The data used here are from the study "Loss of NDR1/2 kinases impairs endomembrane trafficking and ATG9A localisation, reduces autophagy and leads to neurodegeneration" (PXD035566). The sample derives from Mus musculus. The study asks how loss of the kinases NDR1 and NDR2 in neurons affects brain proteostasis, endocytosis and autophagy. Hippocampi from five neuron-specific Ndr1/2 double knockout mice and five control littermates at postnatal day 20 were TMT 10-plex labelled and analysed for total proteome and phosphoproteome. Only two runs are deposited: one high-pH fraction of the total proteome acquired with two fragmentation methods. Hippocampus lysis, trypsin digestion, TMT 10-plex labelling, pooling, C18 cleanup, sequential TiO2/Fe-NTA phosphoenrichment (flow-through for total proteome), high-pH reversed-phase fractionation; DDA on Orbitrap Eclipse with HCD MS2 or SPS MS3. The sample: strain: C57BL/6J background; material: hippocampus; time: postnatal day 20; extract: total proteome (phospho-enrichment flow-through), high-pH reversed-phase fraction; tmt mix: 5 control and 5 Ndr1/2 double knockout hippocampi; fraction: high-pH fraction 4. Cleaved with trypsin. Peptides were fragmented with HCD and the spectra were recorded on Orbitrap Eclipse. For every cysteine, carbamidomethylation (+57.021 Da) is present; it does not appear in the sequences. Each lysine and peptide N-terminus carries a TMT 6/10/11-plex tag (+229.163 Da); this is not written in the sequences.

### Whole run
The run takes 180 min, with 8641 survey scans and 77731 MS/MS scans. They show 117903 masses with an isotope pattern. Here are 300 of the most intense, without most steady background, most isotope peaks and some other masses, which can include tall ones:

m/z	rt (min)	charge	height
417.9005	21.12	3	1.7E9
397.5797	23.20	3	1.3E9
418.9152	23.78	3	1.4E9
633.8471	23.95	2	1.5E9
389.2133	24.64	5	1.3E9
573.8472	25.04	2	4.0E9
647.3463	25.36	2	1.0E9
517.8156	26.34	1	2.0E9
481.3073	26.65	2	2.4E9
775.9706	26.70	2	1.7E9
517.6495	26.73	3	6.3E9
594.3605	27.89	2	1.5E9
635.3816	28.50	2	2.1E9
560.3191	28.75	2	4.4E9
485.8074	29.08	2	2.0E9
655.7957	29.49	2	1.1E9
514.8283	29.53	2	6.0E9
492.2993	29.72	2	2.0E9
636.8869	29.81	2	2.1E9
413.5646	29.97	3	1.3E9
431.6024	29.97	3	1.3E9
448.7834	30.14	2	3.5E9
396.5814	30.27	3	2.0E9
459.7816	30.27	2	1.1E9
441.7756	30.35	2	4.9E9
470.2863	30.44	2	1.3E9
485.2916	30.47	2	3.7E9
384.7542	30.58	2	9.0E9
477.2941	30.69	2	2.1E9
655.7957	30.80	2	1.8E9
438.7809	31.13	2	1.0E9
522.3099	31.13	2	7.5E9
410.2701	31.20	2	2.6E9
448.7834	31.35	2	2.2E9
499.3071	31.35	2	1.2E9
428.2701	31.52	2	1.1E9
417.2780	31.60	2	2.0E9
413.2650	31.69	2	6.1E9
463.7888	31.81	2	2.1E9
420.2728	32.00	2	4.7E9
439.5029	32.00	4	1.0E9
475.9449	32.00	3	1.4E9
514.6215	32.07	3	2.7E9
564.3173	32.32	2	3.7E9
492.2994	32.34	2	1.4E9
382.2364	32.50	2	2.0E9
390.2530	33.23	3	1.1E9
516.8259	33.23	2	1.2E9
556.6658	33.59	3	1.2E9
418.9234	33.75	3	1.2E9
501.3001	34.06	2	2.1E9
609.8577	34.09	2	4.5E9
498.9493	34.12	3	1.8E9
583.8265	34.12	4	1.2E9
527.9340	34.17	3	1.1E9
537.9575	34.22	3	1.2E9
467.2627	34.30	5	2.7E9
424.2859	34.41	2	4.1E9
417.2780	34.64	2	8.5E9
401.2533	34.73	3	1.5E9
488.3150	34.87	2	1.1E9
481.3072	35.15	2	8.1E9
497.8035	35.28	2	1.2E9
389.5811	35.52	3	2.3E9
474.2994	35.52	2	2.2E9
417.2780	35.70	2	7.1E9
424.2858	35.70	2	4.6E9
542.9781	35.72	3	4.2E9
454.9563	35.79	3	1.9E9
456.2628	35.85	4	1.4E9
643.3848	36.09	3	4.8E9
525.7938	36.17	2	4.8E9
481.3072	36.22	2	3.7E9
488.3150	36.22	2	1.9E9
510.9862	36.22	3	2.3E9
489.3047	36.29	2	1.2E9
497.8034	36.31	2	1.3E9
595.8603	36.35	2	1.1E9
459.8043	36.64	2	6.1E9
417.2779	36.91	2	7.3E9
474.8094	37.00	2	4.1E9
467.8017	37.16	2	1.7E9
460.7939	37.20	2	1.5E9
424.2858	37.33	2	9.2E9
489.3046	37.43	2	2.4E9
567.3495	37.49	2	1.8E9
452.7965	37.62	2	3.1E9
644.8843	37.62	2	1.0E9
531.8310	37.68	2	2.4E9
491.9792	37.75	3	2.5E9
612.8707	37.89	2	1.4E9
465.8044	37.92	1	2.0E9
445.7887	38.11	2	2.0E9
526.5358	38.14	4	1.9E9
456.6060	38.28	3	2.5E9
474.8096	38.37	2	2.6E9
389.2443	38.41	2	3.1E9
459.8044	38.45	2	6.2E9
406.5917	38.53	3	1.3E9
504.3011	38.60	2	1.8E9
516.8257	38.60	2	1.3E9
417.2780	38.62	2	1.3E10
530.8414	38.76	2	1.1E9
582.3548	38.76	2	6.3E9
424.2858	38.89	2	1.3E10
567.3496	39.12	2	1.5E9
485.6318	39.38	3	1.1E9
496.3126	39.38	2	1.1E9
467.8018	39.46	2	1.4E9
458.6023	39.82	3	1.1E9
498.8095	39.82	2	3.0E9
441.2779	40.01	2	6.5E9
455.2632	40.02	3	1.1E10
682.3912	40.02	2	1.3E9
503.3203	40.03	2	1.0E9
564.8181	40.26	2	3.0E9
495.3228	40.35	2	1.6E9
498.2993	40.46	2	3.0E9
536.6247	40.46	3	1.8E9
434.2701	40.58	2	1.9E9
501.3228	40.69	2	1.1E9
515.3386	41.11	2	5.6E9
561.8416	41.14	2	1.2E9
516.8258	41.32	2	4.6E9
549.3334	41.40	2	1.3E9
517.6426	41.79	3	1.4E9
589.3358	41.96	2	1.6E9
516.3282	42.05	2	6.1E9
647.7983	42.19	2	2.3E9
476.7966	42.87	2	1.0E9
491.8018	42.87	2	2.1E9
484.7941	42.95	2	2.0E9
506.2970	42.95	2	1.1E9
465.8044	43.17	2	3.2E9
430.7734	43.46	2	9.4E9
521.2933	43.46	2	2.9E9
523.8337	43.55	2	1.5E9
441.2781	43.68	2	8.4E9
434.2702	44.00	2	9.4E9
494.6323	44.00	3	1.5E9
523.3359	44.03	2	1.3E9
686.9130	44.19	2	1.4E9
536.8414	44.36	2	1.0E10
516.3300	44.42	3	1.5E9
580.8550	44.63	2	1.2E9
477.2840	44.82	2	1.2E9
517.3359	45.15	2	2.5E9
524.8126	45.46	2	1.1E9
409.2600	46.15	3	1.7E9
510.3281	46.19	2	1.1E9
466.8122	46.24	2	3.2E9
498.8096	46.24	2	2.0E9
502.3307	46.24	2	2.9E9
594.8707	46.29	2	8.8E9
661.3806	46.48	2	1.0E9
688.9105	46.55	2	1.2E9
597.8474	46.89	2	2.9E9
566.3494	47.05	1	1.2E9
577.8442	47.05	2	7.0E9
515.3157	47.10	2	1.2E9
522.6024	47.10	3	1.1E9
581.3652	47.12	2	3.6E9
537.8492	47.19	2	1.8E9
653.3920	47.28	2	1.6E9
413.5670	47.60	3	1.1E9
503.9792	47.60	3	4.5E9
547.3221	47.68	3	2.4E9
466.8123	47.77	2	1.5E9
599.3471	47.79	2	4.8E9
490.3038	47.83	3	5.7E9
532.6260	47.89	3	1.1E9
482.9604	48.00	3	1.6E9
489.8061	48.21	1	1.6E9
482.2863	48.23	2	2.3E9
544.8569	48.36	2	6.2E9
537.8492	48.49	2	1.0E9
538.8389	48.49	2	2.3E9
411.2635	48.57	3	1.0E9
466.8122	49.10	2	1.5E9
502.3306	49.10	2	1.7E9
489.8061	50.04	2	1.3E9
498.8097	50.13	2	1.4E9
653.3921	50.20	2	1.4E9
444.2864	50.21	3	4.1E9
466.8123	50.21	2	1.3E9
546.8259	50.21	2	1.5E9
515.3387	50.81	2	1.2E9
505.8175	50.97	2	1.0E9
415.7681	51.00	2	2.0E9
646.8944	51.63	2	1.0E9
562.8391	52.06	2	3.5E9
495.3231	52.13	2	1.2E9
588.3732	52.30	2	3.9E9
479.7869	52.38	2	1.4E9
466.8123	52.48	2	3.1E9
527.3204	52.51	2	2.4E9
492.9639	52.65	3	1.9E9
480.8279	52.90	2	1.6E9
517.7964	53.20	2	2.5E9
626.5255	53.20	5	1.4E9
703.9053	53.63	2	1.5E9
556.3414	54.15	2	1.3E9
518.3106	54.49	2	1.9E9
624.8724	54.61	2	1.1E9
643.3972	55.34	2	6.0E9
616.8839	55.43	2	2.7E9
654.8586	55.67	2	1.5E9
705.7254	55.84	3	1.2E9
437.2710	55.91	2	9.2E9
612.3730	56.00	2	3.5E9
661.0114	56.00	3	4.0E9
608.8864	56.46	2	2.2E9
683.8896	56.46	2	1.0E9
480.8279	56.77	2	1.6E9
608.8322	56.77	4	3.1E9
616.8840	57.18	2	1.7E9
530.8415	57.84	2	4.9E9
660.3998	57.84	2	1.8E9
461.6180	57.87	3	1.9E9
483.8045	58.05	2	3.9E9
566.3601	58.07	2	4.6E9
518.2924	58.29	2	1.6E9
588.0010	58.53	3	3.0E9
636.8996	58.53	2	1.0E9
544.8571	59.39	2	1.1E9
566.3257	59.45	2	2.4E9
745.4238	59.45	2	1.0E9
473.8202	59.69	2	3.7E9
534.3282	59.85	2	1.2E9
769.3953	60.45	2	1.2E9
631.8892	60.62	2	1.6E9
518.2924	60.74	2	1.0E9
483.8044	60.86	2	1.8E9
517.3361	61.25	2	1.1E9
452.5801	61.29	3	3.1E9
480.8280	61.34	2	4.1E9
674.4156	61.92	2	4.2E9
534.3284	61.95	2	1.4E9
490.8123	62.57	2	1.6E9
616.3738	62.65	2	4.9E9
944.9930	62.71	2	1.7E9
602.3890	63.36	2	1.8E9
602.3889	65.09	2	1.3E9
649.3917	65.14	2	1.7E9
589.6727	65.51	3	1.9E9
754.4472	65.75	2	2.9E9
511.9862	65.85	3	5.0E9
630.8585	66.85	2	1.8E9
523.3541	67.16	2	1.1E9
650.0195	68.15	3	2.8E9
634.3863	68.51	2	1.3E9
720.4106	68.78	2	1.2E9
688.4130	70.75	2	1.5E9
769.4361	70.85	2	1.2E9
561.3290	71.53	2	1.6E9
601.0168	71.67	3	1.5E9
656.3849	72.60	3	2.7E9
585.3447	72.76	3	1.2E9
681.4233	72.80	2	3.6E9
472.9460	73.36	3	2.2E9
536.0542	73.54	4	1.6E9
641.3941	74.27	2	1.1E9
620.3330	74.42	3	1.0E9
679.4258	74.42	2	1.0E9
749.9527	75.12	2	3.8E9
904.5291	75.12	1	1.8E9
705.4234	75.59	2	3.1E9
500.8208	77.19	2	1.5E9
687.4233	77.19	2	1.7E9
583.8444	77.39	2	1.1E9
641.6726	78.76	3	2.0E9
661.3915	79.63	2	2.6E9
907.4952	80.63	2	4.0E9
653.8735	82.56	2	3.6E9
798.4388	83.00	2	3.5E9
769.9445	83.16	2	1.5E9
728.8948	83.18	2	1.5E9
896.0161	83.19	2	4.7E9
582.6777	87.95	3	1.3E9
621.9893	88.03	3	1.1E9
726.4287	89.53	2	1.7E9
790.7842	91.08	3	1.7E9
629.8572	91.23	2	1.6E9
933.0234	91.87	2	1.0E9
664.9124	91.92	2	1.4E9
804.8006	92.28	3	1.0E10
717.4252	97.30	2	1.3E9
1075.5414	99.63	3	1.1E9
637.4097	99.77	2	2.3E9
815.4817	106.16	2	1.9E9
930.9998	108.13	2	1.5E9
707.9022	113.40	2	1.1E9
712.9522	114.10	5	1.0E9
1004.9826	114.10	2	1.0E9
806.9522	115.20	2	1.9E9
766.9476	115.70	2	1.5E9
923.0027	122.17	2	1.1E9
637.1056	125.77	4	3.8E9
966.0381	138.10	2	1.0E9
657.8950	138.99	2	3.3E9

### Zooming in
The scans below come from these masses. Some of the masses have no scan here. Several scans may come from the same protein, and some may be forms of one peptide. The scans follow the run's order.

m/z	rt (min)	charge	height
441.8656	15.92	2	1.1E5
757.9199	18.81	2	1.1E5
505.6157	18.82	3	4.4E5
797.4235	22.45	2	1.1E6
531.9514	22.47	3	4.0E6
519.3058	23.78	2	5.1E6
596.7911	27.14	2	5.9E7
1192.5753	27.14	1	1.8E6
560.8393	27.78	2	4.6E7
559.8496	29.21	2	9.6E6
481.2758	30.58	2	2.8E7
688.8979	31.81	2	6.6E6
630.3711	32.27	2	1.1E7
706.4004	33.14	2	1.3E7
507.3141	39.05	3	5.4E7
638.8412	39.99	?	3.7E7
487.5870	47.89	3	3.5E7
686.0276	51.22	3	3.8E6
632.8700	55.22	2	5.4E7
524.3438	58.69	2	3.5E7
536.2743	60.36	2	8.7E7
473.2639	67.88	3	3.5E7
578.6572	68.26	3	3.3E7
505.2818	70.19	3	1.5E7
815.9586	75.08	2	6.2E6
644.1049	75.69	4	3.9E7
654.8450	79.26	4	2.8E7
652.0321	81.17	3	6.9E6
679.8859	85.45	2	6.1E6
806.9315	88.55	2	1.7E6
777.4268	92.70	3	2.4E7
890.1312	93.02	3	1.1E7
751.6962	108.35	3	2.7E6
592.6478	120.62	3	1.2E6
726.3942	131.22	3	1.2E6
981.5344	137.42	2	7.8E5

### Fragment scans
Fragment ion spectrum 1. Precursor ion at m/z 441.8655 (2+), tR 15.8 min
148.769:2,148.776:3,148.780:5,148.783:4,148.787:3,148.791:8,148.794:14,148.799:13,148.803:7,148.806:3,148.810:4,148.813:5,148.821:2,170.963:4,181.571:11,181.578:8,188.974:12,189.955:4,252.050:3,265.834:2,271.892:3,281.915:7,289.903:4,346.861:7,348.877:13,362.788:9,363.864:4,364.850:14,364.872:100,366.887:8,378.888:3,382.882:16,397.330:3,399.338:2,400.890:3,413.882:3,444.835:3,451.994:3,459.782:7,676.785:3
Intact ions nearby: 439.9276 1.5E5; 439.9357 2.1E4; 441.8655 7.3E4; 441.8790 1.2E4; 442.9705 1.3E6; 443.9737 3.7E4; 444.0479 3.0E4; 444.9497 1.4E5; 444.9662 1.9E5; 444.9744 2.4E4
Matched peaks: -
First choice: unassigned

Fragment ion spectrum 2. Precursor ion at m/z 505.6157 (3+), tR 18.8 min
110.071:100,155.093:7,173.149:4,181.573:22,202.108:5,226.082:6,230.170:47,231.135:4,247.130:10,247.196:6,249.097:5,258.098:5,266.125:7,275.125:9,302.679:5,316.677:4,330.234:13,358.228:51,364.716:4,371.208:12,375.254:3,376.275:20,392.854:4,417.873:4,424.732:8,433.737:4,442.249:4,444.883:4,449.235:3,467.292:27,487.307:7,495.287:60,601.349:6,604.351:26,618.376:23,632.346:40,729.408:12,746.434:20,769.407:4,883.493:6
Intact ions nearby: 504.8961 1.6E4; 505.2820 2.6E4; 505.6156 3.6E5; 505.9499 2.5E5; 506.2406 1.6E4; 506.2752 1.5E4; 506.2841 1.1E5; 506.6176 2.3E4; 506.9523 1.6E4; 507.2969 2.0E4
Matched peaks: 376.275 -> y1, 618.376 -> y3, 746.434 -> y4, 883.493 -> y5, 442.249 -> y5²⁺, 358.228 -> b1, 495.287 -> b2, 632.346 -> b3, 316.677 -> b3²⁺, 769.407 -> b4, 449.235 -> b5²⁺, 487.307 -> y2-NH3, 601.349 -> y3-NH3, 729.408 -> y4-NH3, 433.737 -> y5-NH3²⁺, 330.234 -> a1, 467.292 -> a2, 604.351 -> a3, 247.130 -> HH-CO internal, 266.125 -> HQ internal, 275.125 -> HH internal, 110.071 -> immonium H, 230.170 -> whole tag
First choice: QHHHQNQK [99%]
From: Sodium-driven chloride bicarbonate exchanger (Slc4a10, Q5DTL9)

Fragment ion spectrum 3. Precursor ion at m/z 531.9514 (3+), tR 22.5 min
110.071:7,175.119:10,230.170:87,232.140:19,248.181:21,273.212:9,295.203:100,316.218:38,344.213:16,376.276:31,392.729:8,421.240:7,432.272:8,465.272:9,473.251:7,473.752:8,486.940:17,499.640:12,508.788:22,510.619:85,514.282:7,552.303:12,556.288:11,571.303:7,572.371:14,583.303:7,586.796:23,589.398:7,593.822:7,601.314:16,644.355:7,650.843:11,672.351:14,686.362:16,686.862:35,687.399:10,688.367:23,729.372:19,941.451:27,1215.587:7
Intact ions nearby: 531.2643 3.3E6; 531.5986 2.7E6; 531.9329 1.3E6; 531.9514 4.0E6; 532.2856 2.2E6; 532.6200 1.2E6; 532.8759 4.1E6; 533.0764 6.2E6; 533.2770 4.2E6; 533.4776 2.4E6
Matched peaks: 376.276 -> y1, 589.398 -> y3, 295.203 -> y3²⁺, 465.272 -> y7²⁺, 508.788 -> y8²⁺, 552.303 -> y9²⁺, 344.213 -> b1, 572.371 -> y3-NH3, 687.399 -> y4-NH3, 392.729 -> y5-NH3²⁺, 421.240 -> y6-NH3²⁺, 514.282 -> b3-CH4SO, 601.314 -> b4-CH4SO, 672.351 -> b5-CH4SO, 729.372 -> b6-CH4SO, 941.451 -> b8-CH4SO, 316.218 -> a1, 510.619 -> precursor-CH4SO³⁺, 230.170 -> whole tag
First choice: NM[Oxidation]SSAGPDGRK [99%]
From: Plakophilin-2 (Pkp2, Q9CQ73)

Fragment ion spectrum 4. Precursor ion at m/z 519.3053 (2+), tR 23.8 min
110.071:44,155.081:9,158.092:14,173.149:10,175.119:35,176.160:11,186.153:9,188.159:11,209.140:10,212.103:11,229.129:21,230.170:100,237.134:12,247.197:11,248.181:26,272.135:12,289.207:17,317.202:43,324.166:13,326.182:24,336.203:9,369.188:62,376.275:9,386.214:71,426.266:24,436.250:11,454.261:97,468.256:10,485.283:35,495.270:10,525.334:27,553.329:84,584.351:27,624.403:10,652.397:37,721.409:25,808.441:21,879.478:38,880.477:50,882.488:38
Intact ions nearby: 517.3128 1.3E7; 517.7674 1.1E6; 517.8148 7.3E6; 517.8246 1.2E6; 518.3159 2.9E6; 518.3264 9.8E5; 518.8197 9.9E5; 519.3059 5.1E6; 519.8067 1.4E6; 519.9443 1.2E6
Matched peaks: 175.119 -> y1, 386.214 -> y4, 485.283 -> y5, 584.351 -> y6, 721.409 -> y7, 317.202 -> b1, 454.261 -> b2, 553.329 -> b3, 652.397 -> b4, 158.092 -> y1-NH3, 272.135 -> y3-NH3, 369.188 -> y4-NH3, 468.256 -> y5-NH3, 436.250 -> b2-H2O, 289.207 -> a1, 426.266 -> a2, 525.334 -> a3, 624.403 -> a4, 155.081 -> PG internal, 209.140 -> HV-CO internal, 212.103 -> PGG internal, 237.134 -> HV internal, 336.203 -> HVV internal, 110.071 -> immonium H, 230.170 -> whole tag
First choice: SHVVPGGR [99%]
From: Plakophilin-2 (Pkp2, Q9CQ73)

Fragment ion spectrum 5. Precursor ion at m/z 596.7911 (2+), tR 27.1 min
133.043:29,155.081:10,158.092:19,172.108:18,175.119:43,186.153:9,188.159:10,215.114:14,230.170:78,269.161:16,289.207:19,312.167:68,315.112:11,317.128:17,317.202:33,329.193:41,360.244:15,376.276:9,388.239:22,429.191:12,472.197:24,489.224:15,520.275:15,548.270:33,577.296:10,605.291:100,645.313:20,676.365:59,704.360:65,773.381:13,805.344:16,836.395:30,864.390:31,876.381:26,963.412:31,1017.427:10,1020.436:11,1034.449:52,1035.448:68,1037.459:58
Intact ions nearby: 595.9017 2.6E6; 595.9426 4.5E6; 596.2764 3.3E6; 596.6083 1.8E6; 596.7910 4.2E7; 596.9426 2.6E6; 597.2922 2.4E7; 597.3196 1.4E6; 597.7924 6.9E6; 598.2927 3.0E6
Matched peaks: 175.119 -> y1, 329.193 -> y3, 489.224 -> y4, 645.313 -> y6, 805.344 -> y7, 876.381 -> y8, 317.202 -> b1, 388.239 -> b2, 548.270 -> b3, 605.291 -> b4, 704.360 -> b5, 864.390 -> b6, 158.092 -> y1-NH3, 215.114 -> y2-NH3, 312.167 -> y3-NH3, 472.197 -> y4-NH3, 289.207 -> a1, 360.244 -> a2, 520.275 -> a3, 577.296 -> a4, 676.365 -> a5, 836.395 -> a6, 155.081 -> PG internal, 315.112 -> CPG internal, 317.128 -> CGV internal, 133.043 -> immonium C(cam), 230.170 -> whole tag
First choice: SACGVCPGR [99%]
From: Large ribosomal subunit protein eL34 (Rpl34, Q9D1R9)

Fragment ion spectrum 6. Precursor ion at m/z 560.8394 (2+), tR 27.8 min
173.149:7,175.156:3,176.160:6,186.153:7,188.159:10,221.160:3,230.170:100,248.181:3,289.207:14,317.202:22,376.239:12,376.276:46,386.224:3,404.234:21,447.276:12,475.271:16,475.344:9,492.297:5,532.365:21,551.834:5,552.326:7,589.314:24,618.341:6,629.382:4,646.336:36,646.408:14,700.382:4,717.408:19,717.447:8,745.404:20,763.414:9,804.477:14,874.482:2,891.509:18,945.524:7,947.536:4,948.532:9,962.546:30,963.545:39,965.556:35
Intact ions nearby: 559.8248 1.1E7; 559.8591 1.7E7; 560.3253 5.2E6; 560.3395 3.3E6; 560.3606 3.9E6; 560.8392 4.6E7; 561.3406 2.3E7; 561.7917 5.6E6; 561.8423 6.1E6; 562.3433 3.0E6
Matched peaks: 376.276 -> y1, 475.344 -> y2, 532.365 -> y3, 646.408 -> y4, 717.447 -> y5, 804.477 -> y6, 317.202 -> b1, 404.234 -> b2, 475.271 -> b3, 589.314 -> b4, 646.336 -> b5, 745.404 -> b6, 629.382 -> y4-NH3, 386.224 -> b2-H2O, 289.207 -> a1, 376.239 -> a2, 447.276 -> a3, 618.341 -> a5, 717.408 -> a6, 551.834 -> precursor-H2O²⁺, 552.326 -> precursor-NH3²⁺, 230.170 -> whole tag
First choice: SSANGVK [99%]
From: Myelin expression factor 2 (Myef2, Q8C854)

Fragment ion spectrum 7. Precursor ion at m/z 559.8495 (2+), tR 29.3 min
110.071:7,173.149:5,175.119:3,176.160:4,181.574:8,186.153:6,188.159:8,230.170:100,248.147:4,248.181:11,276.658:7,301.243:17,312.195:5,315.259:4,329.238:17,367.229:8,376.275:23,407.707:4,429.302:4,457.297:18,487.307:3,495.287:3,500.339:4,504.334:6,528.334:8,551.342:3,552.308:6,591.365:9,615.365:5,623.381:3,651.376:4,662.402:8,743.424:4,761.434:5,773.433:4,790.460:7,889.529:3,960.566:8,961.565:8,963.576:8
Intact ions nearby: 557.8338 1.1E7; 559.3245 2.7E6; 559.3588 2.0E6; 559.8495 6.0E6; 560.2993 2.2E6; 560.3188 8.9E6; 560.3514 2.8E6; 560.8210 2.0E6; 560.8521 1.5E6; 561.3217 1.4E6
Matched peaks: 376.275 -> y1, 504.334 -> y2, 591.365 -> y3, 662.402 -> y4, 457.297 -> b3, 528.334 -> b4, 615.365 -> b5, 743.424 -> b6, 487.307 -> y2-NH3, 429.302 -> a3, 500.339 -> a4, 551.342 -> precursor-NH3²⁺, 230.170 -> whole tag
First choice: GLGASQK [90%]
From: DCN1-like protein (Dcun1d2, G5E8Q5)

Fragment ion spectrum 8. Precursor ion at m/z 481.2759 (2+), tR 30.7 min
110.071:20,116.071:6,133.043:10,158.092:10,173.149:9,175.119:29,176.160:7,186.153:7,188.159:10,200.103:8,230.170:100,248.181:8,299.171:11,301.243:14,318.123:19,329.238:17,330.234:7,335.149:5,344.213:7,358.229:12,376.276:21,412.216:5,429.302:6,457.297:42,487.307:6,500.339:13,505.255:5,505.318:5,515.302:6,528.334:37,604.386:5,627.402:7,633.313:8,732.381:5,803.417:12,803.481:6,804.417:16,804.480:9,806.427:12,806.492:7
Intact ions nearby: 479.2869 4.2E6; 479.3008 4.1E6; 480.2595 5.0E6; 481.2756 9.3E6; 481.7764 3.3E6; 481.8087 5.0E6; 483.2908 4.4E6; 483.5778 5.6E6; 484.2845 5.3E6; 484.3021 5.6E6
Matched peaks: 175.119 -> y1, 335.149 -> y2, 505.255 -> y4, 633.313 -> y6, 329.238 -> b1, 457.297 -> b3, 528.334 -> b4, 627.402 -> b5, 158.092 -> y1-NH3, 318.123 -> y2-NH3, 301.243 -> a1, 429.302 -> a3, 500.339 -> a4, 200.103 -> GAA internal, 299.171 -> GAAV internal, 133.043 -> immonium C(cam), 230.170 -> whole tag
First choice: VGAAVCR [95%]
From: Protein polyglycylase TTLL10 (Ttll10, A4Q9F3)

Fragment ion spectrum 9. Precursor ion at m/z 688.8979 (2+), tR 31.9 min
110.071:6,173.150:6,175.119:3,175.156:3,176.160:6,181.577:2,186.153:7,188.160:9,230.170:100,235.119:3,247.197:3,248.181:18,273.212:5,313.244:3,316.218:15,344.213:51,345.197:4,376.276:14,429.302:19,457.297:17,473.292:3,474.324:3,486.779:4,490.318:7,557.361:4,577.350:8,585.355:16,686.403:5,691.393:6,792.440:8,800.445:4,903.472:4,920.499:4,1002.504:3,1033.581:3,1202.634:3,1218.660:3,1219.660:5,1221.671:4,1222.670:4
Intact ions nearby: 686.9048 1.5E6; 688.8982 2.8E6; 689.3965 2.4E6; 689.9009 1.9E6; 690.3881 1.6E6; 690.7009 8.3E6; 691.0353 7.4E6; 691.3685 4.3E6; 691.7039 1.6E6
Matched peaks: 376.276 -> y1, 490.318 -> y2, 577.350 -> y3, 691.393 -> y4, 792.440 -> y5, 920.499 -> y6, 1033.581 -> y7, 344.213 -> b1, 457.297 -> b2, 585.355 -> b3, 686.403 -> b4, 800.445 -> b5, 473.292 -> y2-NH3, 903.472 -> y6-NH3, 316.218 -> a1, 429.302 -> a2, 557.361 -> a3, 230.170 -> whole tag
First choice: NIQTNSNK [99%]
From: Plakophilin-2 (Pkp2, Q9CQ73)

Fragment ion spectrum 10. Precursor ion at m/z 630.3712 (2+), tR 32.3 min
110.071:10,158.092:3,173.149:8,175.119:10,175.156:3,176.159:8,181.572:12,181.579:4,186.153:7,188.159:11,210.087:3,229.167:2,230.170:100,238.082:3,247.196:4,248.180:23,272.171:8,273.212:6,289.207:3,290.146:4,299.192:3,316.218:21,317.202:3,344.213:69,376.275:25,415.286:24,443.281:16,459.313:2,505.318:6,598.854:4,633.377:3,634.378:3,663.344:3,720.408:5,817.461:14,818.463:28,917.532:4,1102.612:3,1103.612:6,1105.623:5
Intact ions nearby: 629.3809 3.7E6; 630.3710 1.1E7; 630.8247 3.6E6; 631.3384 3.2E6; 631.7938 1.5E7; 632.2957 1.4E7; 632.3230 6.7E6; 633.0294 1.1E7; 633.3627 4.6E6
Matched peaks: 376.275 -> y1, 505.318 -> y2, 633.377 -> y3, 720.408 -> y4, 817.461 -> y5, 344.213 -> b1, 443.281 -> b2, 316.218 -> a1, 415.286 -> a2, 230.170 -> whole tag
First choice: NVPSQEK [99%]
From: Sodium-driven chloride bicarbonate exchanger (Slc4a10, Q5DTL9) (or a close relative)

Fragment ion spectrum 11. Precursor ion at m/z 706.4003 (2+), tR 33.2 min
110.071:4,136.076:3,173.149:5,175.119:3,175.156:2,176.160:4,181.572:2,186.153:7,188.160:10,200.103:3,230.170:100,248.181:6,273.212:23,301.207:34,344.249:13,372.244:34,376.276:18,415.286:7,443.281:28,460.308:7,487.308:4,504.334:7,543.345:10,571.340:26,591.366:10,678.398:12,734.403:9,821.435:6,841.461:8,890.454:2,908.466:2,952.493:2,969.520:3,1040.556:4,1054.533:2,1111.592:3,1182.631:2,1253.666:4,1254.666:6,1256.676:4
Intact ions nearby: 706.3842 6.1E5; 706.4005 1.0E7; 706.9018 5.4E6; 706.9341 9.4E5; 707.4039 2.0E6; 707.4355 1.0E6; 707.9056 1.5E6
Matched peaks: 376.276 -> y1, 504.334 -> y2, 591.366 -> y3, 678.398 -> y4, 841.461 -> y5, 969.520 -> y6, 1040.556 -> y7, 1111.592 -> y8, 301.207 -> b1, 372.244 -> b2, 443.281 -> b3, 571.340 -> b4, 734.403 -> b5, 821.435 -> b6, 908.466 -> b7, 487.308 -> y2-NH3, 952.493 -> y6-NH3, 890.454 -> b7-H2O, 273.212 -> a1, 344.249 -> a2, 415.286 -> a3, 543.345 -> a4, 200.103 -> AQ internal, 136.076 -> immonium Y, 230.170 -> whole tag
First choice: AAAQYSSQK [99%]
From: Plakophilin-2 (Pkp2, Q9CQ73)

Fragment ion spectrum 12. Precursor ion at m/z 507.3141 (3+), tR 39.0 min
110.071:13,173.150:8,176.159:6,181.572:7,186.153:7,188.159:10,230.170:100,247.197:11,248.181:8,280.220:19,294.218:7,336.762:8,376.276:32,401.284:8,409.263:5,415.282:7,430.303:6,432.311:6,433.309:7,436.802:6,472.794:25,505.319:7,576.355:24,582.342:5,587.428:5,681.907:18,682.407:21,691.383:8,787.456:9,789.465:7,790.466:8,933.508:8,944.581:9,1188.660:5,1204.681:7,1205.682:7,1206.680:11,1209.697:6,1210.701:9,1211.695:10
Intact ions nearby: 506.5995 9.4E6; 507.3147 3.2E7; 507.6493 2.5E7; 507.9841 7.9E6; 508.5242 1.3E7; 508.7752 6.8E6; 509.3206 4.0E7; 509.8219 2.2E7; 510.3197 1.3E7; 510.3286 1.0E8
Matched peaks: 376.276 -> y1, 505.319 -> y2, 576.355 -> y3, 691.383 -> y4, 933.508 -> y6, 587.428 -> b1, 294.218 -> b1²⁺, 415.282 -> b3²⁺, 944.581 -> b4, 472.794 -> b4²⁺, 230.170 -> whole tag
First choice: KLEDAEK [99%]
From: Sodium-driven chloride bicarbonate exchanger (Slc4a10, Q5DTL9)

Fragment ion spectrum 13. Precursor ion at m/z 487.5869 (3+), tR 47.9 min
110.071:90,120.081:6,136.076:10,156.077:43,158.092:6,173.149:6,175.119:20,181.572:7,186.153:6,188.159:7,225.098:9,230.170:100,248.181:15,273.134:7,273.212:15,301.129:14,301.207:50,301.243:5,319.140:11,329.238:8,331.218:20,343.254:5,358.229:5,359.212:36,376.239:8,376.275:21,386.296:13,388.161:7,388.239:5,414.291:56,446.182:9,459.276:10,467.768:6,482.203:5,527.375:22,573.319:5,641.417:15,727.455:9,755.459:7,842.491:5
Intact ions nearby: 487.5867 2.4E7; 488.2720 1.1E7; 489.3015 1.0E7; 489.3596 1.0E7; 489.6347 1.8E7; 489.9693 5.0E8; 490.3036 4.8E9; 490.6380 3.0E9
Matched peaks: -
First choice: no reliable match

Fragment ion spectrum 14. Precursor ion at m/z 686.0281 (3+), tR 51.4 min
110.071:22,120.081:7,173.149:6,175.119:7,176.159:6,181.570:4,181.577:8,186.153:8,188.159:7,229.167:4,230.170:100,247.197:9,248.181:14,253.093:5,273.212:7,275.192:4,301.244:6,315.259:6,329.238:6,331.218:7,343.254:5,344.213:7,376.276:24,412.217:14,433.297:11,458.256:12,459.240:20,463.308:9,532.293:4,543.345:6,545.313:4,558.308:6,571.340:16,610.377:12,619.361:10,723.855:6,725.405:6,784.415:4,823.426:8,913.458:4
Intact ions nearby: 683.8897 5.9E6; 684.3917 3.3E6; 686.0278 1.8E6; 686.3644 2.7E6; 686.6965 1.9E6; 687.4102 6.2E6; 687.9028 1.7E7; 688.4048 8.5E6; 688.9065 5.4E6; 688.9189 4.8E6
Matched peaks: 376.276 -> y1, 463.308 -> y2, 610.377 -> y3, 725.405 -> y4, 344.213 -> b1, 459.240 -> b2, 558.308 -> b3, 723.855 -> b11²⁺, 784.415 -> b5-NH3, 913.458 -> b6-NH3, 120.081 -> immonium F, 230.170 -> whole tag
First choice: NDVSRENSTVDFSK [99%]
From: Sodium-driven chloride bicarbonate exchanger (Slc4a10, Q5DTL9)

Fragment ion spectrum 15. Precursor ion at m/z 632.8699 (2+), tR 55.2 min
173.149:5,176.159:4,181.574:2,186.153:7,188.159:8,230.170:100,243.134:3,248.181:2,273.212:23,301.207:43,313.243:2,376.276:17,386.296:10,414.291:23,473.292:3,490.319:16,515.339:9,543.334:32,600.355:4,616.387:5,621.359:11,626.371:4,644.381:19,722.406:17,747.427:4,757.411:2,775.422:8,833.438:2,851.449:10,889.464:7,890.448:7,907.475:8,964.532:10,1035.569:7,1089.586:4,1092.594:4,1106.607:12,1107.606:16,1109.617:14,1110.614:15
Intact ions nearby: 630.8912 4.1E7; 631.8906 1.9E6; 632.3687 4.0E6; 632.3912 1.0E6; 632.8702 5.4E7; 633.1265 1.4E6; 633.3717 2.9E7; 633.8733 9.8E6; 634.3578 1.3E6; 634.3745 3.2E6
Matched peaks: 376.276 -> y1, 490.319 -> y2, 621.359 -> y3, 722.406 -> y4, 851.449 -> y5, 964.532 -> y6, 301.207 -> b1, 414.291 -> b2, 543.334 -> b3, 644.381 -> b4, 775.422 -> b5, 889.464 -> b6, 473.292 -> y2-NH3, 833.438 -> y5-H2O, 626.371 -> b4-H2O, 757.411 -> b5-H2O, 273.212 -> a1, 386.296 -> a2, 515.339 -> a3, 616.387 -> a4, 747.427 -> a5, 243.134 -> LE internal, 230.170 -> whole tag
First choice: ALETMNK [99%]
From: Myelin expression factor 2 (Myef2, Q8C854)

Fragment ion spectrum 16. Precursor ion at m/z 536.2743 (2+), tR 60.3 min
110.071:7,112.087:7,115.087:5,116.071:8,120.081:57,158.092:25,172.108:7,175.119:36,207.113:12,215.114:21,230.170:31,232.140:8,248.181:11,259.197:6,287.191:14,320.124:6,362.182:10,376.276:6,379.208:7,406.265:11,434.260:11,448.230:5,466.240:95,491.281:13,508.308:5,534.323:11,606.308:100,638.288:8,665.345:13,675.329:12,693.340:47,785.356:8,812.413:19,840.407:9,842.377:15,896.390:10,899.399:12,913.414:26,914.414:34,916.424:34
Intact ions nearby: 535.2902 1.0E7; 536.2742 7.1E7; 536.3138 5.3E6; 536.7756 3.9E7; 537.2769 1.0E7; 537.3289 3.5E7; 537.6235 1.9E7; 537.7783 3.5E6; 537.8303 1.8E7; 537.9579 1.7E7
Matched peaks: 175.119 -> y1, 232.140 -> y2, 379.208 -> y3, 466.240 -> y4, 638.288 -> y6, 785.356 -> y7, 287.191 -> b1, 434.260 -> b2, 491.281 -> b3, 606.308 -> b4, 693.340 -> b5, 840.407 -> b6, 158.092 -> y1-NH3, 215.114 -> y2-NH3, 362.182 -> y3-NH3, 448.230 -> y4-H2O, 675.329 -> b5-H2O, 259.197 -> a1, 406.265 -> a2, 665.345 -> a5, 812.413 -> a6, 320.124 -> FGD internal, 112.087 -> immonium R-NH3, 120.081 -> immonium F, 230.170 -> whole tag
First choice: GFGDSFGR [99%]
From: Myelin expression factor 2 (Myef2, Q8C854)

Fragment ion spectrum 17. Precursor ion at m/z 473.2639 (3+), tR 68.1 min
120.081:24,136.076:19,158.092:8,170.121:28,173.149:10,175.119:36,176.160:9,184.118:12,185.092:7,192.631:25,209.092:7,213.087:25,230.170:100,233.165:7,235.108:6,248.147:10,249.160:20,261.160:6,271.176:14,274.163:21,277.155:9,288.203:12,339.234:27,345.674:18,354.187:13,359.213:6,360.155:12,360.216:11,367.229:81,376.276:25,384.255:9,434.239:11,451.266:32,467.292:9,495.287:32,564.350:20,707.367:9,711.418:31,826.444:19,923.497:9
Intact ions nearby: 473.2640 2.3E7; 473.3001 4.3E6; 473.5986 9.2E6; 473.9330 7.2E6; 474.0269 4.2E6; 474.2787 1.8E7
Matched peaks: 175.119 -> y1, 288.203 -> y2, 451.266 -> y3, 564.350 -> y4, 711.418 -> y5, 826.444 -> y6, 923.497 -> y7, 367.229 -> b1, 184.118 -> b1²⁺, 495.287 -> b2, 248.147 -> b2²⁺, 707.367 -> b4, 354.187 -> b4²⁺, 158.092 -> y1-NH3, 271.176 -> y2-NH3, 434.239 -> y3-NH3, 274.163 -> y4-NH3²⁺, 345.674 -> b4-NH3²⁺, 339.234 -> a1, 467.292 -> a2, 185.092 -> PD-CO internal, 213.087 -> PD internal, 233.165 -> FI-CO internal, 249.160 -> IY-CO internal, 261.160 -> FI internal, 277.155 -> IY internal, 360.155 -> PDF internal, 120.081 -> immonium F, 136.076 -> immonium Y, 230.170 -> whole tag
First choice: HQPDFIYLR [99%]
From: Sodium-driven chloride bicarbonate exchanger (Slc4a10, Q5DTL9) (or a close relative)

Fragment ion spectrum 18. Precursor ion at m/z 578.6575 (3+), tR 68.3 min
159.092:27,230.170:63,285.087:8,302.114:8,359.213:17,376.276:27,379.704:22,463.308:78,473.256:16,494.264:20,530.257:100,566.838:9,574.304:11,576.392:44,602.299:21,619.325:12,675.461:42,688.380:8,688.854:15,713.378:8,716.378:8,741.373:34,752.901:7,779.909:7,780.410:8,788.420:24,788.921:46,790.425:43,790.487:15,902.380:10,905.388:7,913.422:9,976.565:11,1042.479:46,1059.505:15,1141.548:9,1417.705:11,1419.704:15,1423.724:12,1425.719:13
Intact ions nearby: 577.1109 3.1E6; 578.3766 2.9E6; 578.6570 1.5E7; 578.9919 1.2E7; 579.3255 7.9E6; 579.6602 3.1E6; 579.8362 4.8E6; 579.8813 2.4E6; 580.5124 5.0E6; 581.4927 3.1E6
Matched peaks: 376.276 -> y1, 463.308 -> y2, 576.392 -> y3, 675.461 -> y4, 790.487 -> y5, 976.565 -> y6, 566.838 -> y7²⁺, 688.380 -> y9²⁺, 359.213 -> b1, 473.256 -> b2, 602.299 -> b3, 379.704 -> b4²⁺, 1059.505 -> b6, 530.257 -> b6²⁺, 741.373 -> b4-NH3, 1042.479 -> b6-NH3, 1141.548 -> b7-NH3, 574.304 -> a3, 302.114 -> WD internal, 159.092 -> immonium W, 230.170 -> whole tag
First choice: ENERWDVISK [99%]
From: Asparagine--tRNA ligase, cytoplasmic (Nars1, Q8BP47)

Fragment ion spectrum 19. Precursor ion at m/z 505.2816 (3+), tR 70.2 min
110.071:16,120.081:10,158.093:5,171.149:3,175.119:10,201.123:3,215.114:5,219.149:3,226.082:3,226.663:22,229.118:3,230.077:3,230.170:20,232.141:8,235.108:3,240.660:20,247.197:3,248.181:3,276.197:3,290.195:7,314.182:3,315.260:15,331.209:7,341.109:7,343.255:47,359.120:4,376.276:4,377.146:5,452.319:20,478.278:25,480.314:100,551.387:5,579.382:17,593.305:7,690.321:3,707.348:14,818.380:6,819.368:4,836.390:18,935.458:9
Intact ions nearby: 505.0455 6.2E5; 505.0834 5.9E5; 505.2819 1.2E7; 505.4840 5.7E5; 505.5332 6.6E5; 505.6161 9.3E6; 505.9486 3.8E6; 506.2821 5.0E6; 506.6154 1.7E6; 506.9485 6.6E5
Matched peaks: 175.119 -> y1, 232.141 -> y2, 331.209 -> y3, 478.278 -> y4, 593.305 -> y5, 707.348 -> y6, 836.390 -> y7, 935.458 -> y8, 343.255 -> b1, 480.314 -> b2, 240.660 -> b2²⁺, 579.382 -> b3, 290.195 -> b3²⁺, 158.093 -> y1-NH3, 215.114 -> y2-NH3, 314.182 -> y3-NH3, 690.321 -> y6-NH3, 818.380 -> y7-H2O, 819.368 -> y7-NH3, 315.260 -> a1, 452.319 -> a2, 551.387 -> a3, 201.123 -> VE-CO internal, 229.118 -> VE internal, 230.077 -> ND internal, 341.109 -> END-H2O internal, 359.120 -> END internal, 377.146 -> NDF internal, 110.071 -> immonium H, 120.081 -> immonium F, 230.170 -> whole tag
First choice: LHVVENDFVGR [99%]
From: Plakophilin-2 (Pkp2, Q9CQ73)

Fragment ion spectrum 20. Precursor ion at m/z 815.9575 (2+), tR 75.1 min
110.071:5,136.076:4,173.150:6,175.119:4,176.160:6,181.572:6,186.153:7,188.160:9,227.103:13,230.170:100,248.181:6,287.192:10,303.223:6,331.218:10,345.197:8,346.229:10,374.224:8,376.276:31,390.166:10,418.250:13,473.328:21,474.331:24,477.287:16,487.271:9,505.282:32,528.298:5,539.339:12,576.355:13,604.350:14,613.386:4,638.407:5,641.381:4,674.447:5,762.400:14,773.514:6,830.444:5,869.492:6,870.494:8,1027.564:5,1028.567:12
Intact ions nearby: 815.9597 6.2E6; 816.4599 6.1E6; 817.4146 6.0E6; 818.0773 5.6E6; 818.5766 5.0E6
Matched peaks: 376.276 -> y1, 539.339 -> y2, 638.407 -> y3, 1027.564 -> y6, 331.218 -> b1, 418.250 -> b2, 505.282 -> b3, 604.350 -> b4, 830.444 -> b6, 487.271 -> b3-H2O, 303.223 -> a1, 477.287 -> a3, 576.355 -> a4, 390.166 -> PEY internal, 136.076 -> immonium Y, 230.170 -> whole tag
First choice: TSSVPEYVYK [99%]
From: Plakophilin-2 (Pkp2, Q9CQ73)

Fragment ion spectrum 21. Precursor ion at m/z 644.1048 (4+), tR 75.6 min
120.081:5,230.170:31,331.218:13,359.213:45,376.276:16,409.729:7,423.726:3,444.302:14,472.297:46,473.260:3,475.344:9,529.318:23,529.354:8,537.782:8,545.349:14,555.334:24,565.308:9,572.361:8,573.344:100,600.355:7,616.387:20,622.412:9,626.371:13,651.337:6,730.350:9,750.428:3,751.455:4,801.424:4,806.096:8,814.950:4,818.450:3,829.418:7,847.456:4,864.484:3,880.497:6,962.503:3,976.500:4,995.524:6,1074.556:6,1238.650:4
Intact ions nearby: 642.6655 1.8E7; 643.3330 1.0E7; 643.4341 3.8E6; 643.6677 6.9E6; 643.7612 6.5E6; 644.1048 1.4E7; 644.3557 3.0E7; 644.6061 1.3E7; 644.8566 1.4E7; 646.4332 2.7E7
Matched peaks: 376.276 -> y1, 475.344 -> y2, 622.412 -> y3, 751.455 -> y4, 880.497 -> y5, 995.524 -> y6, 750.428 -> y8²⁺, 814.950 -> y9²⁺, 864.484 -> y10²⁺, 423.726 -> b6²⁺, 473.260 -> b7²⁺, 1074.556 -> b8, 537.782 -> b8²⁺, 847.456 -> b11²⁺, 565.308 -> b11³⁺, 976.500 -> b13²⁺, 651.337 -> b13³⁺, 730.350 -> b5-NH3, 829.418 -> b6-NH3, 120.081 -> immonium F, 230.170 -> whole tag
First choice: SRGCGVVEFKDEEFVK [99%]
From: Myelin expression factor 2 (Myef2, Q8C854)

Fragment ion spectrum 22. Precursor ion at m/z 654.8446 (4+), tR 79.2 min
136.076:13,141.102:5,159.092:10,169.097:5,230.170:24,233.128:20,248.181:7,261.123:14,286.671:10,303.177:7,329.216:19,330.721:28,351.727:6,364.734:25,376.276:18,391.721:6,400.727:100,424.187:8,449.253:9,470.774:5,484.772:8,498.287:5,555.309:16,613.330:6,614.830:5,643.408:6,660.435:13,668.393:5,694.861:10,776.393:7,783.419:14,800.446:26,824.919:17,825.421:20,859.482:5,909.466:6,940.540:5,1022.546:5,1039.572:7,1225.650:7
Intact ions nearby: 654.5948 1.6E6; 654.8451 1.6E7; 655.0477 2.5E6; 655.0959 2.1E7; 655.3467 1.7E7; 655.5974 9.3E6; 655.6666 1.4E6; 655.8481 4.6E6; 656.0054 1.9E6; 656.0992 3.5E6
Matched peaks: 376.276 -> y1, 660.435 -> y3, 330.721 -> y3²⁺, 1039.572 -> y6, 1225.650 -> y7, 613.330 -> y7²⁺, 694.861 -> y8²⁺, 776.393 -> y9²⁺, 824.919 -> y10²⁺, 286.671 -> b3²⁺, 800.446 -> b5, 400.727 -> b5²⁺, 449.253 -> b6²⁺, 484.772 -> b7²⁺, 614.830 -> b9²⁺, 643.408 -> y3-NH3, 859.482 -> y5-NH3, 1022.546 -> y6-NH3, 498.287 -> b2-NH3, 555.309 -> b3-NH3, 668.393 -> b4-NH3, 783.419 -> b5-NH3, 391.721 -> b5-H2O²⁺, 141.102 -> PA-CO internal, 169.097 -> PA internal, 233.128 -> PY-CO internal, 261.123 -> PY internal, 424.187 -> PYY internal, 136.076 -> immonium Y, 159.092 -> immonium W, 230.170 -> whole tag, 825.421 -> y10²⁺ 13C
First choice: REGIDPAPYYWYTDQRK [99%]
From: Asparagine--tRNA ligase, cytoplasmic (Nars1, Q8BP47)

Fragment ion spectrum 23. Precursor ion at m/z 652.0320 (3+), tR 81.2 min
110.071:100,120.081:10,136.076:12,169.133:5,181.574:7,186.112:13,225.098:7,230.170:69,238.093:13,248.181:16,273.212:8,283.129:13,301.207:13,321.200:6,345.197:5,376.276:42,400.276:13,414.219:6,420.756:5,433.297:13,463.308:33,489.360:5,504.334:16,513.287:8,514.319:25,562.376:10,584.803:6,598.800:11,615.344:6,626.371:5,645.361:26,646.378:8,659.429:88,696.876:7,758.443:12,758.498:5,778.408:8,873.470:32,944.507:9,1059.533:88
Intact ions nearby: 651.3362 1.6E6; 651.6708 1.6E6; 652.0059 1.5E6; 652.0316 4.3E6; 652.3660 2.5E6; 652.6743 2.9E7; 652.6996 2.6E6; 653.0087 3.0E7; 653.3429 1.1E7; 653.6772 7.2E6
Matched peaks: 376.276 -> y1, 463.308 -> y2, 562.376 -> y3, 659.429 -> y4, 758.498 -> y5, 301.207 -> b1, 400.276 -> b2, 514.319 -> b3, 645.361 -> b4, 758.443 -> b5, 873.470 -> b6, 944.507 -> b7, 1059.533 -> b8, 598.800 -> b9²⁺, 273.212 -> a1, 110.071 -> immonium H, 230.170 -> whole tag
First choice: AVNMLDADHVPVSK [99%]
From: Plakophilin-2 (Pkp2, Q9CQ73)

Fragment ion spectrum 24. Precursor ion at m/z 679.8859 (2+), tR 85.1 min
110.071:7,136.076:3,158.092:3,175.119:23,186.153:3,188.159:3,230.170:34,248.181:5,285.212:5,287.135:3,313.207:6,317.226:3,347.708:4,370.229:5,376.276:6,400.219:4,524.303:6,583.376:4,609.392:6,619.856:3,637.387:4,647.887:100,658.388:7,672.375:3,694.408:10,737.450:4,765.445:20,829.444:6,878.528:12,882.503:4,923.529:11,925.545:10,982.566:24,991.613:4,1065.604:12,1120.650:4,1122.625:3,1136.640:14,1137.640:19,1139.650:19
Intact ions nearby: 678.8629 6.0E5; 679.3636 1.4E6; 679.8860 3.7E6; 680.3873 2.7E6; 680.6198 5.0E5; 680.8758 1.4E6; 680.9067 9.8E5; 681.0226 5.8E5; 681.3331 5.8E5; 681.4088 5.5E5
Matched peaks: 175.119 -> y1, 658.388 -> y6, 925.545 -> y9, 982.566 -> y10, 829.444 -> b7, 158.092 -> y1-NH3, 287.135 -> y2-NH3, 400.219 -> y3-NH3, 370.229 -> b2-CH4SO, 524.303 -> b4-CH4SO, 637.387 -> b5-CH4SO, 694.408 -> b6-CH4SO, 765.445 -> b7-CH4SO, 878.528 -> b8-CH4SO, 991.613 -> b9-CH4SO, 1120.650 -> b10-CH4SO, 647.887 -> precursor-CH4SO²⁺, 230.170 -> whole tag
First choice: M[Oxidation]GPGIGAILER [99%]
From: Myelin expression factor 2 (Myef2, Q8C854)

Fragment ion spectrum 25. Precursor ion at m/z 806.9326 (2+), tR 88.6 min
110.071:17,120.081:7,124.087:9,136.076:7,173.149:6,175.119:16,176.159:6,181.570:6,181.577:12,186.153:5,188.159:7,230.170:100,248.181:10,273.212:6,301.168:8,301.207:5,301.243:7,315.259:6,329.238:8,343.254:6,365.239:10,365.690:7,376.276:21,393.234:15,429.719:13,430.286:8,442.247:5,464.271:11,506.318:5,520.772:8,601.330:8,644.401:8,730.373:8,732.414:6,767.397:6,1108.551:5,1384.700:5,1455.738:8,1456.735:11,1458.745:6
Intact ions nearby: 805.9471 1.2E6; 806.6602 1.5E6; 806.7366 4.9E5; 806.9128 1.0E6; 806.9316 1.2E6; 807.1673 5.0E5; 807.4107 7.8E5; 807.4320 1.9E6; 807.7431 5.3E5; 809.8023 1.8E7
Matched peaks: 175.119 -> y1, 393.234 -> b1, 506.318 -> b2, 767.397 -> b4, 601.330 -> y5-H2O, 301.168 -> y5-H2O²⁺, 730.373 -> y6-NH3, 365.690 -> y6-NH3²⁺, 365.239 -> a1, 136.076 -> immonium Y, 230.170 -> whole tag
First choice: YLCTVQTTLER [90%]
From: Contactin-6 (Cntn6, Q9JMB8)

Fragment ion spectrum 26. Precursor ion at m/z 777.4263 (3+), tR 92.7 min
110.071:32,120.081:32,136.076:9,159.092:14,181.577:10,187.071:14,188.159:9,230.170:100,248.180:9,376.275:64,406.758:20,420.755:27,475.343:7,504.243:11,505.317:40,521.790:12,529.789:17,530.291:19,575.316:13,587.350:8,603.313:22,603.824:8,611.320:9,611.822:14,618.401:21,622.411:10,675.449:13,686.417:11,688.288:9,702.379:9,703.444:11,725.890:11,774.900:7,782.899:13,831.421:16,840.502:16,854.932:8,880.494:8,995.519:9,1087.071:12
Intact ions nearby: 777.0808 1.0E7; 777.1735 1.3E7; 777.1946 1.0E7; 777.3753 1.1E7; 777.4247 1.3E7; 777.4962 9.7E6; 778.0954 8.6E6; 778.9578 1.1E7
Against scan 21, the neutral mass is about 243.13 Da lighter. Shared peaks include scan 21's y1, y2, y3, y5 and y6. Shifted by that mass, divided by the ion's charge: scan 21's b8 to 831.421 (b6 here), b11²⁺ to 725.890 (b9²⁺ here), b13²⁺ to 854.932 (b11²⁺ here).
Matched peaks: 376.275 -> y1, 475.343 -> y2, 622.411 -> y3, 880.494 -> y5, 995.519 -> y6, 504.243 -> b3, 603.313 -> b4, 702.379 -> b5, 831.421 -> b6, 725.890 -> b9²⁺, 854.932 -> b11²⁺, 575.316 -> a4, 120.081 -> immonium F, 230.170 -> whole tag
First choice: GCGVVEFKDEEFVK [99%]
From: Myelin expression factor 2 (Myef2, Q8C854)

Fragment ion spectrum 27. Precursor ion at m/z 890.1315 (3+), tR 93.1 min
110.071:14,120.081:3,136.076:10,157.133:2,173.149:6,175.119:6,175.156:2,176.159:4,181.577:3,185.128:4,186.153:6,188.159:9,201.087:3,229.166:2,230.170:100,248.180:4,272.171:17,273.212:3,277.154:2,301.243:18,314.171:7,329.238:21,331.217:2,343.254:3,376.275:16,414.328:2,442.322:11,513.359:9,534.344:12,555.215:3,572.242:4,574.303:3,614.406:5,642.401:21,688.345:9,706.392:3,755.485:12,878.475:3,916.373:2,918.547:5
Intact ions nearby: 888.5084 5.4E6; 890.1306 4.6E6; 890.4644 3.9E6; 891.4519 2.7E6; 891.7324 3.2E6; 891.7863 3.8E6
Matched peaks: 376.275 -> y1, 534.344 -> y3, 706.392 -> y5, 878.475 -> y7, 329.238 -> b1, 442.322 -> b2, 513.359 -> b3, 642.401 -> b4, 755.485 -> b5, 918.547 -> b6, 301.243 -> a1, 414.328 -> a2, 614.406 -> a4, 314.171 -> LAE internal, 136.076 -> immonium Y, 230.170 -> whole tag
First choice: VLAELYVSDREGNDATGDGTK [99%]
From: Asparagine--tRNA ligase, cytoplasmic (Nars1, Q8BP47)

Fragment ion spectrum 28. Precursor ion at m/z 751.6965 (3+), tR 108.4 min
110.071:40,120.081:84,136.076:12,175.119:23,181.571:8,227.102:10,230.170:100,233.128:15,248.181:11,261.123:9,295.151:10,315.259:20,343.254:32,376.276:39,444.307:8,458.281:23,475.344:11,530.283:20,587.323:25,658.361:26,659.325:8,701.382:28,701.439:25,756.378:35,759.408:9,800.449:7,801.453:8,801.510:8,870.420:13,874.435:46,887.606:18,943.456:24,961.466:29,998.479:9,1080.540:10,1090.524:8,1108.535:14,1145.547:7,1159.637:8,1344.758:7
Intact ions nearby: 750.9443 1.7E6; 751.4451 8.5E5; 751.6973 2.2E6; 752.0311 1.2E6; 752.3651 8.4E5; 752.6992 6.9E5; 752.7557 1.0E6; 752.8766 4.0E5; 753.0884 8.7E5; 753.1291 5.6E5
Matched peaks: 175.119 -> y1, 530.283 -> y4, 659.325 -> y5, 756.378 -> y6, 870.420 -> y7, 998.479 -> y8, 1145.547 -> y9, 343.254 -> b1, 458.281 -> b2, 587.323 -> b3, 658.361 -> b4, 759.408 -> b5, 874.435 -> b6, 961.466 -> b7, 1108.535 -> b8, 295.151 -> y2-NH3, 943.456 -> b7-H2O, 1090.524 -> b8-H2O, 315.259 -> a1, 1080.540 -> a8, 227.102 -> PE internal, 110.071 -> immonium H, 120.081 -> immonium F, 230.170 -> whole tag
First choice: LDEATDSFFQNPEAFHR [99%]
From: DCN1-like protein (Dcun1d2, G5E8Q5)

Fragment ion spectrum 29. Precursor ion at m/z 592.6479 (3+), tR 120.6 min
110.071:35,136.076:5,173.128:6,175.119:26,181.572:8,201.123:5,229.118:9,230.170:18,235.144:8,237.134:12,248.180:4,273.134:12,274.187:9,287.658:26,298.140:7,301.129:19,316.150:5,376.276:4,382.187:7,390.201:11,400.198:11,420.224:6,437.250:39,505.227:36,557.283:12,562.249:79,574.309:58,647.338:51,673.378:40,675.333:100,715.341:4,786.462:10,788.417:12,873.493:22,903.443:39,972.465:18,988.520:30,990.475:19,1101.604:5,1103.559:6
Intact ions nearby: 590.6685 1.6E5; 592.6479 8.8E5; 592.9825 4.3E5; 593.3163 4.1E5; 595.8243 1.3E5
Matched peaks: 175.119 -> y1, 274.187 -> y2, 437.250 -> y3, 574.309 -> y4, 287.658 -> y4²⁺, 673.378 -> y5, 786.462 -> y6, 873.493 -> y7, 988.520 -> y8, 1101.604 -> y9, 390.201 -> b1, 505.227 -> b2, 562.249 -> b3, 675.333 -> b4, 788.417 -> b5, 903.443 -> b6, 990.475 -> b7, 1103.559 -> b8, 420.224 -> y3-NH3, 557.283 -> y4-NH3, 972.465 -> b7-H2O, 647.338 -> a4, 173.128 -> SL-CO internal, 201.123 -> SL internal, 229.118 -> ID internal, 237.134 -> VH internal, 273.134 -> HY-CO internal, 298.140 -> IDS-H2O internal, 301.129 -> HY internal, 316.150 -> IDS internal, 400.198 -> VHY internal, 110.071 -> immonium H, 136.076 -> immonium Y, 230.170 -> whole tag
First choice: CDGLIDSLVHYVR [99%]
From: Plakophilin-2 (Pkp2, Q9CQ73)

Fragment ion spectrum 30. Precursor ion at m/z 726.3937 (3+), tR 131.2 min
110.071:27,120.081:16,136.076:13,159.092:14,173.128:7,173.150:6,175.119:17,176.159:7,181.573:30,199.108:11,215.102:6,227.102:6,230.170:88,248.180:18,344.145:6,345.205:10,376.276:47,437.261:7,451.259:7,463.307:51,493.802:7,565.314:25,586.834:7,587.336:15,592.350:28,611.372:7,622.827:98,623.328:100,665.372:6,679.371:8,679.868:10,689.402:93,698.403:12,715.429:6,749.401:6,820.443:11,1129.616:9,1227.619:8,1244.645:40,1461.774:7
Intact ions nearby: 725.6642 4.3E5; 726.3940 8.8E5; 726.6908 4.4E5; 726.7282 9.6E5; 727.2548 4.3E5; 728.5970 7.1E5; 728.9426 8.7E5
Matched peaks: 376.276 -> y1, 463.307 -> y2, 592.350 -> y3, 689.402 -> y4, 345.205 -> y4²⁺, 820.443 -> y5, 715.429 -> b4, 451.259 -> b5²⁺, 1129.616 -> b7, 565.314 -> b7²⁺, 1244.645 -> b8, 622.827 -> b8²⁺, 679.371 -> b9²⁺, 611.372 -> b3-NH3, 698.403 -> b4-NH3, 1227.619 -> b8-NH3, 199.108 -> PE-CO internal, 227.102 -> PE internal, 344.145 -> LDD internal, 159.092 -> immonium W, 230.170 -> whole tag, 623.328 -> b8²⁺ 13C, 679.868 -> b9²⁺ 13C
First choice: RELSWLDDLMPESK [99%]
From: Sodium-driven chloride bicarbonate exchanger (Slc4a10, Q5DTL9) (or a close relative)

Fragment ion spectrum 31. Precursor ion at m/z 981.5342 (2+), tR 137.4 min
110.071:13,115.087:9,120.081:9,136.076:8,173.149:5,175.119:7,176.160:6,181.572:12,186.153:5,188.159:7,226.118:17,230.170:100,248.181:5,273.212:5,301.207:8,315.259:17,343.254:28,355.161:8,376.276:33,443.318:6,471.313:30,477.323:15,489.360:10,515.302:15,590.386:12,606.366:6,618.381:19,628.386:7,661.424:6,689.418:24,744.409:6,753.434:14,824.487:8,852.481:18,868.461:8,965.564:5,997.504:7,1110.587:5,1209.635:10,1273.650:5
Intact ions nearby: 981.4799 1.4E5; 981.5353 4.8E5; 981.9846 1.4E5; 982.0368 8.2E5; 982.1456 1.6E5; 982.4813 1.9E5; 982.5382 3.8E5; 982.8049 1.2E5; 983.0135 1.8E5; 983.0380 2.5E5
Matched peaks: 376.276 -> y1, 477.323 -> y2, 606.366 -> y3, 753.434 -> y4, 868.461 -> y5, 997.504 -> y6, 1110.587 -> y7, 1273.650 -> y8, 343.254 -> b1, 471.313 -> b2, 618.381 -> b3, 689.418 -> b4, 852.481 -> b5, 965.564 -> b6, 1209.635 -> b8, 315.259 -> a1, 443.318 -> a2, 590.386 -> a3, 661.424 -> a4, 824.487 -> a5, 120.081 -> immonium F, 136.076 -> immonium Y, 230.170 -> whole tag
First choice: LQFAYIEDFETK [99%]
From: Contactin-6 (Cntn6, Q9JMB8)

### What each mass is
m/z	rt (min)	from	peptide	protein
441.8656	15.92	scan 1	not assigned	-
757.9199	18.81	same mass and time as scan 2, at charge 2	QHHHQNQK	Slc4a10
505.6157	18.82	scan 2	QHHHQNQK	Slc4a10
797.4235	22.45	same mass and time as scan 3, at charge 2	NM[Oxidation]SSAGPDGRK	Pkp2
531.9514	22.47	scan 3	NM[Oxidation]SSAGPDGRK	Pkp2
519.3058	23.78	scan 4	SHVVPGGR	Pkp2
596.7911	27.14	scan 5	SACGVCPGR	Rpl34
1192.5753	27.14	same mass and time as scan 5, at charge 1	SACGVCPGR	Rpl34
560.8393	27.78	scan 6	SSANGVK	Myef2
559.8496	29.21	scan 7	GLGASQK	Dcun1d2
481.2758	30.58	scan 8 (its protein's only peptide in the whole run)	VGAAVCR	Ttll10 (rests on one peptide)
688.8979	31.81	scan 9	NIQTNSNK	Pkp2
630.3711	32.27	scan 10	NVPSQEK	Slc4a10 (or a close relative)
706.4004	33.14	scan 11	AAAQYSSQK	Pkp2
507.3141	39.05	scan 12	KLEDAEK	Slc4a10
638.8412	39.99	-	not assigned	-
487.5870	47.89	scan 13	not assigned	-
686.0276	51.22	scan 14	NDVSRENSTVDFSK	Slc4a10
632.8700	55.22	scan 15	ALETMNK	Myef2
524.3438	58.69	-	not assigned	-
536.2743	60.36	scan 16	GFGDSFGR	Myef2
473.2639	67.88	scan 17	HQPDFIYLR	Slc4a10 (or a close relative)
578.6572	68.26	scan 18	ENERWDVISK	Nars1
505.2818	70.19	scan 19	LHVVENDFVGR	Pkp2
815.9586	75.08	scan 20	TSSVPEYVYK	Pkp2
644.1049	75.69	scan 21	SRGCGVVEFKDEEFVK	Myef2
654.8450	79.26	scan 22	REGIDPAPYYWYTDQRK	Nars1
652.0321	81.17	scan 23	AVNMLDADHVPVSK	Pkp2
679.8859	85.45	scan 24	M[Oxidation]GPGIGAILER	Myef2
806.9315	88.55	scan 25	YLCTVQTTLER	Cntn6
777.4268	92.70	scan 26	GCGVVEFKDEEFVK	Myef2
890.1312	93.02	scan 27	VLAELYVSDREGNDATGDGTK	Nars1
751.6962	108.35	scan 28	LDEATDSFFQNPEAFHR	Dcun1d2
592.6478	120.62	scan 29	CDGLIDSLVHYVR	Pkp2
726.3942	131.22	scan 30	RELSWLDDLMPESK	Slc4a10 (or a close relative)
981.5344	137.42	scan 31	LQFAYIEDFETK	Cntn6

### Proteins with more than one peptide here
- Scans 2, 10, 12, 14, 17 and 30: 6 peptides of Sodium-driven chloride bicarbonate exchanger (Slc4a10, Q5DTL9). These scans cover residues 220-227, 273-286, 443-449, 968-976, 1030-1043 and 1046-1052 of its 1118 residues. 3 of the peptides could also come from a close relative.
- Scans 3, 4, 9, 11, 19, 20, 23 and 29: 8 peptides of Plakophilin-2 (Pkp2, Q9CQ73). These scans cover residues 80-100, 126-134, 172-179, 314-327, 478-488, 493-505 and 550-557 of its 795 residues.
- Scans 6, 15, 16, 21, 24 and 26: 6 peptides of Myelin expression factor 2 (Myef2, Q8C854). These scans cover residues 38-44, 131-146, 148-154, 418-425 and 478-488 of its 591 residues.
- Scans 7 and 28: 2 peptides of DCN1-like protein (Dcun1d2, G5E8Q5). These scans cover residues 37-53 and 172-178 of its 197 residues.
- Scans 18, 22 and 27: 3 peptides of Asparagine--tRNA ligase, cytoplasmic (Nars1, Q8BP47). These scans cover residues 13-33, 62-71 and 502-518 of its 559 residues.
- Scans 25 and 31: 2 peptides of Contactin-6 (Cntn6, Q9JMB8). These scans cover residues 116-127 and 575-585 of its 1028 residues.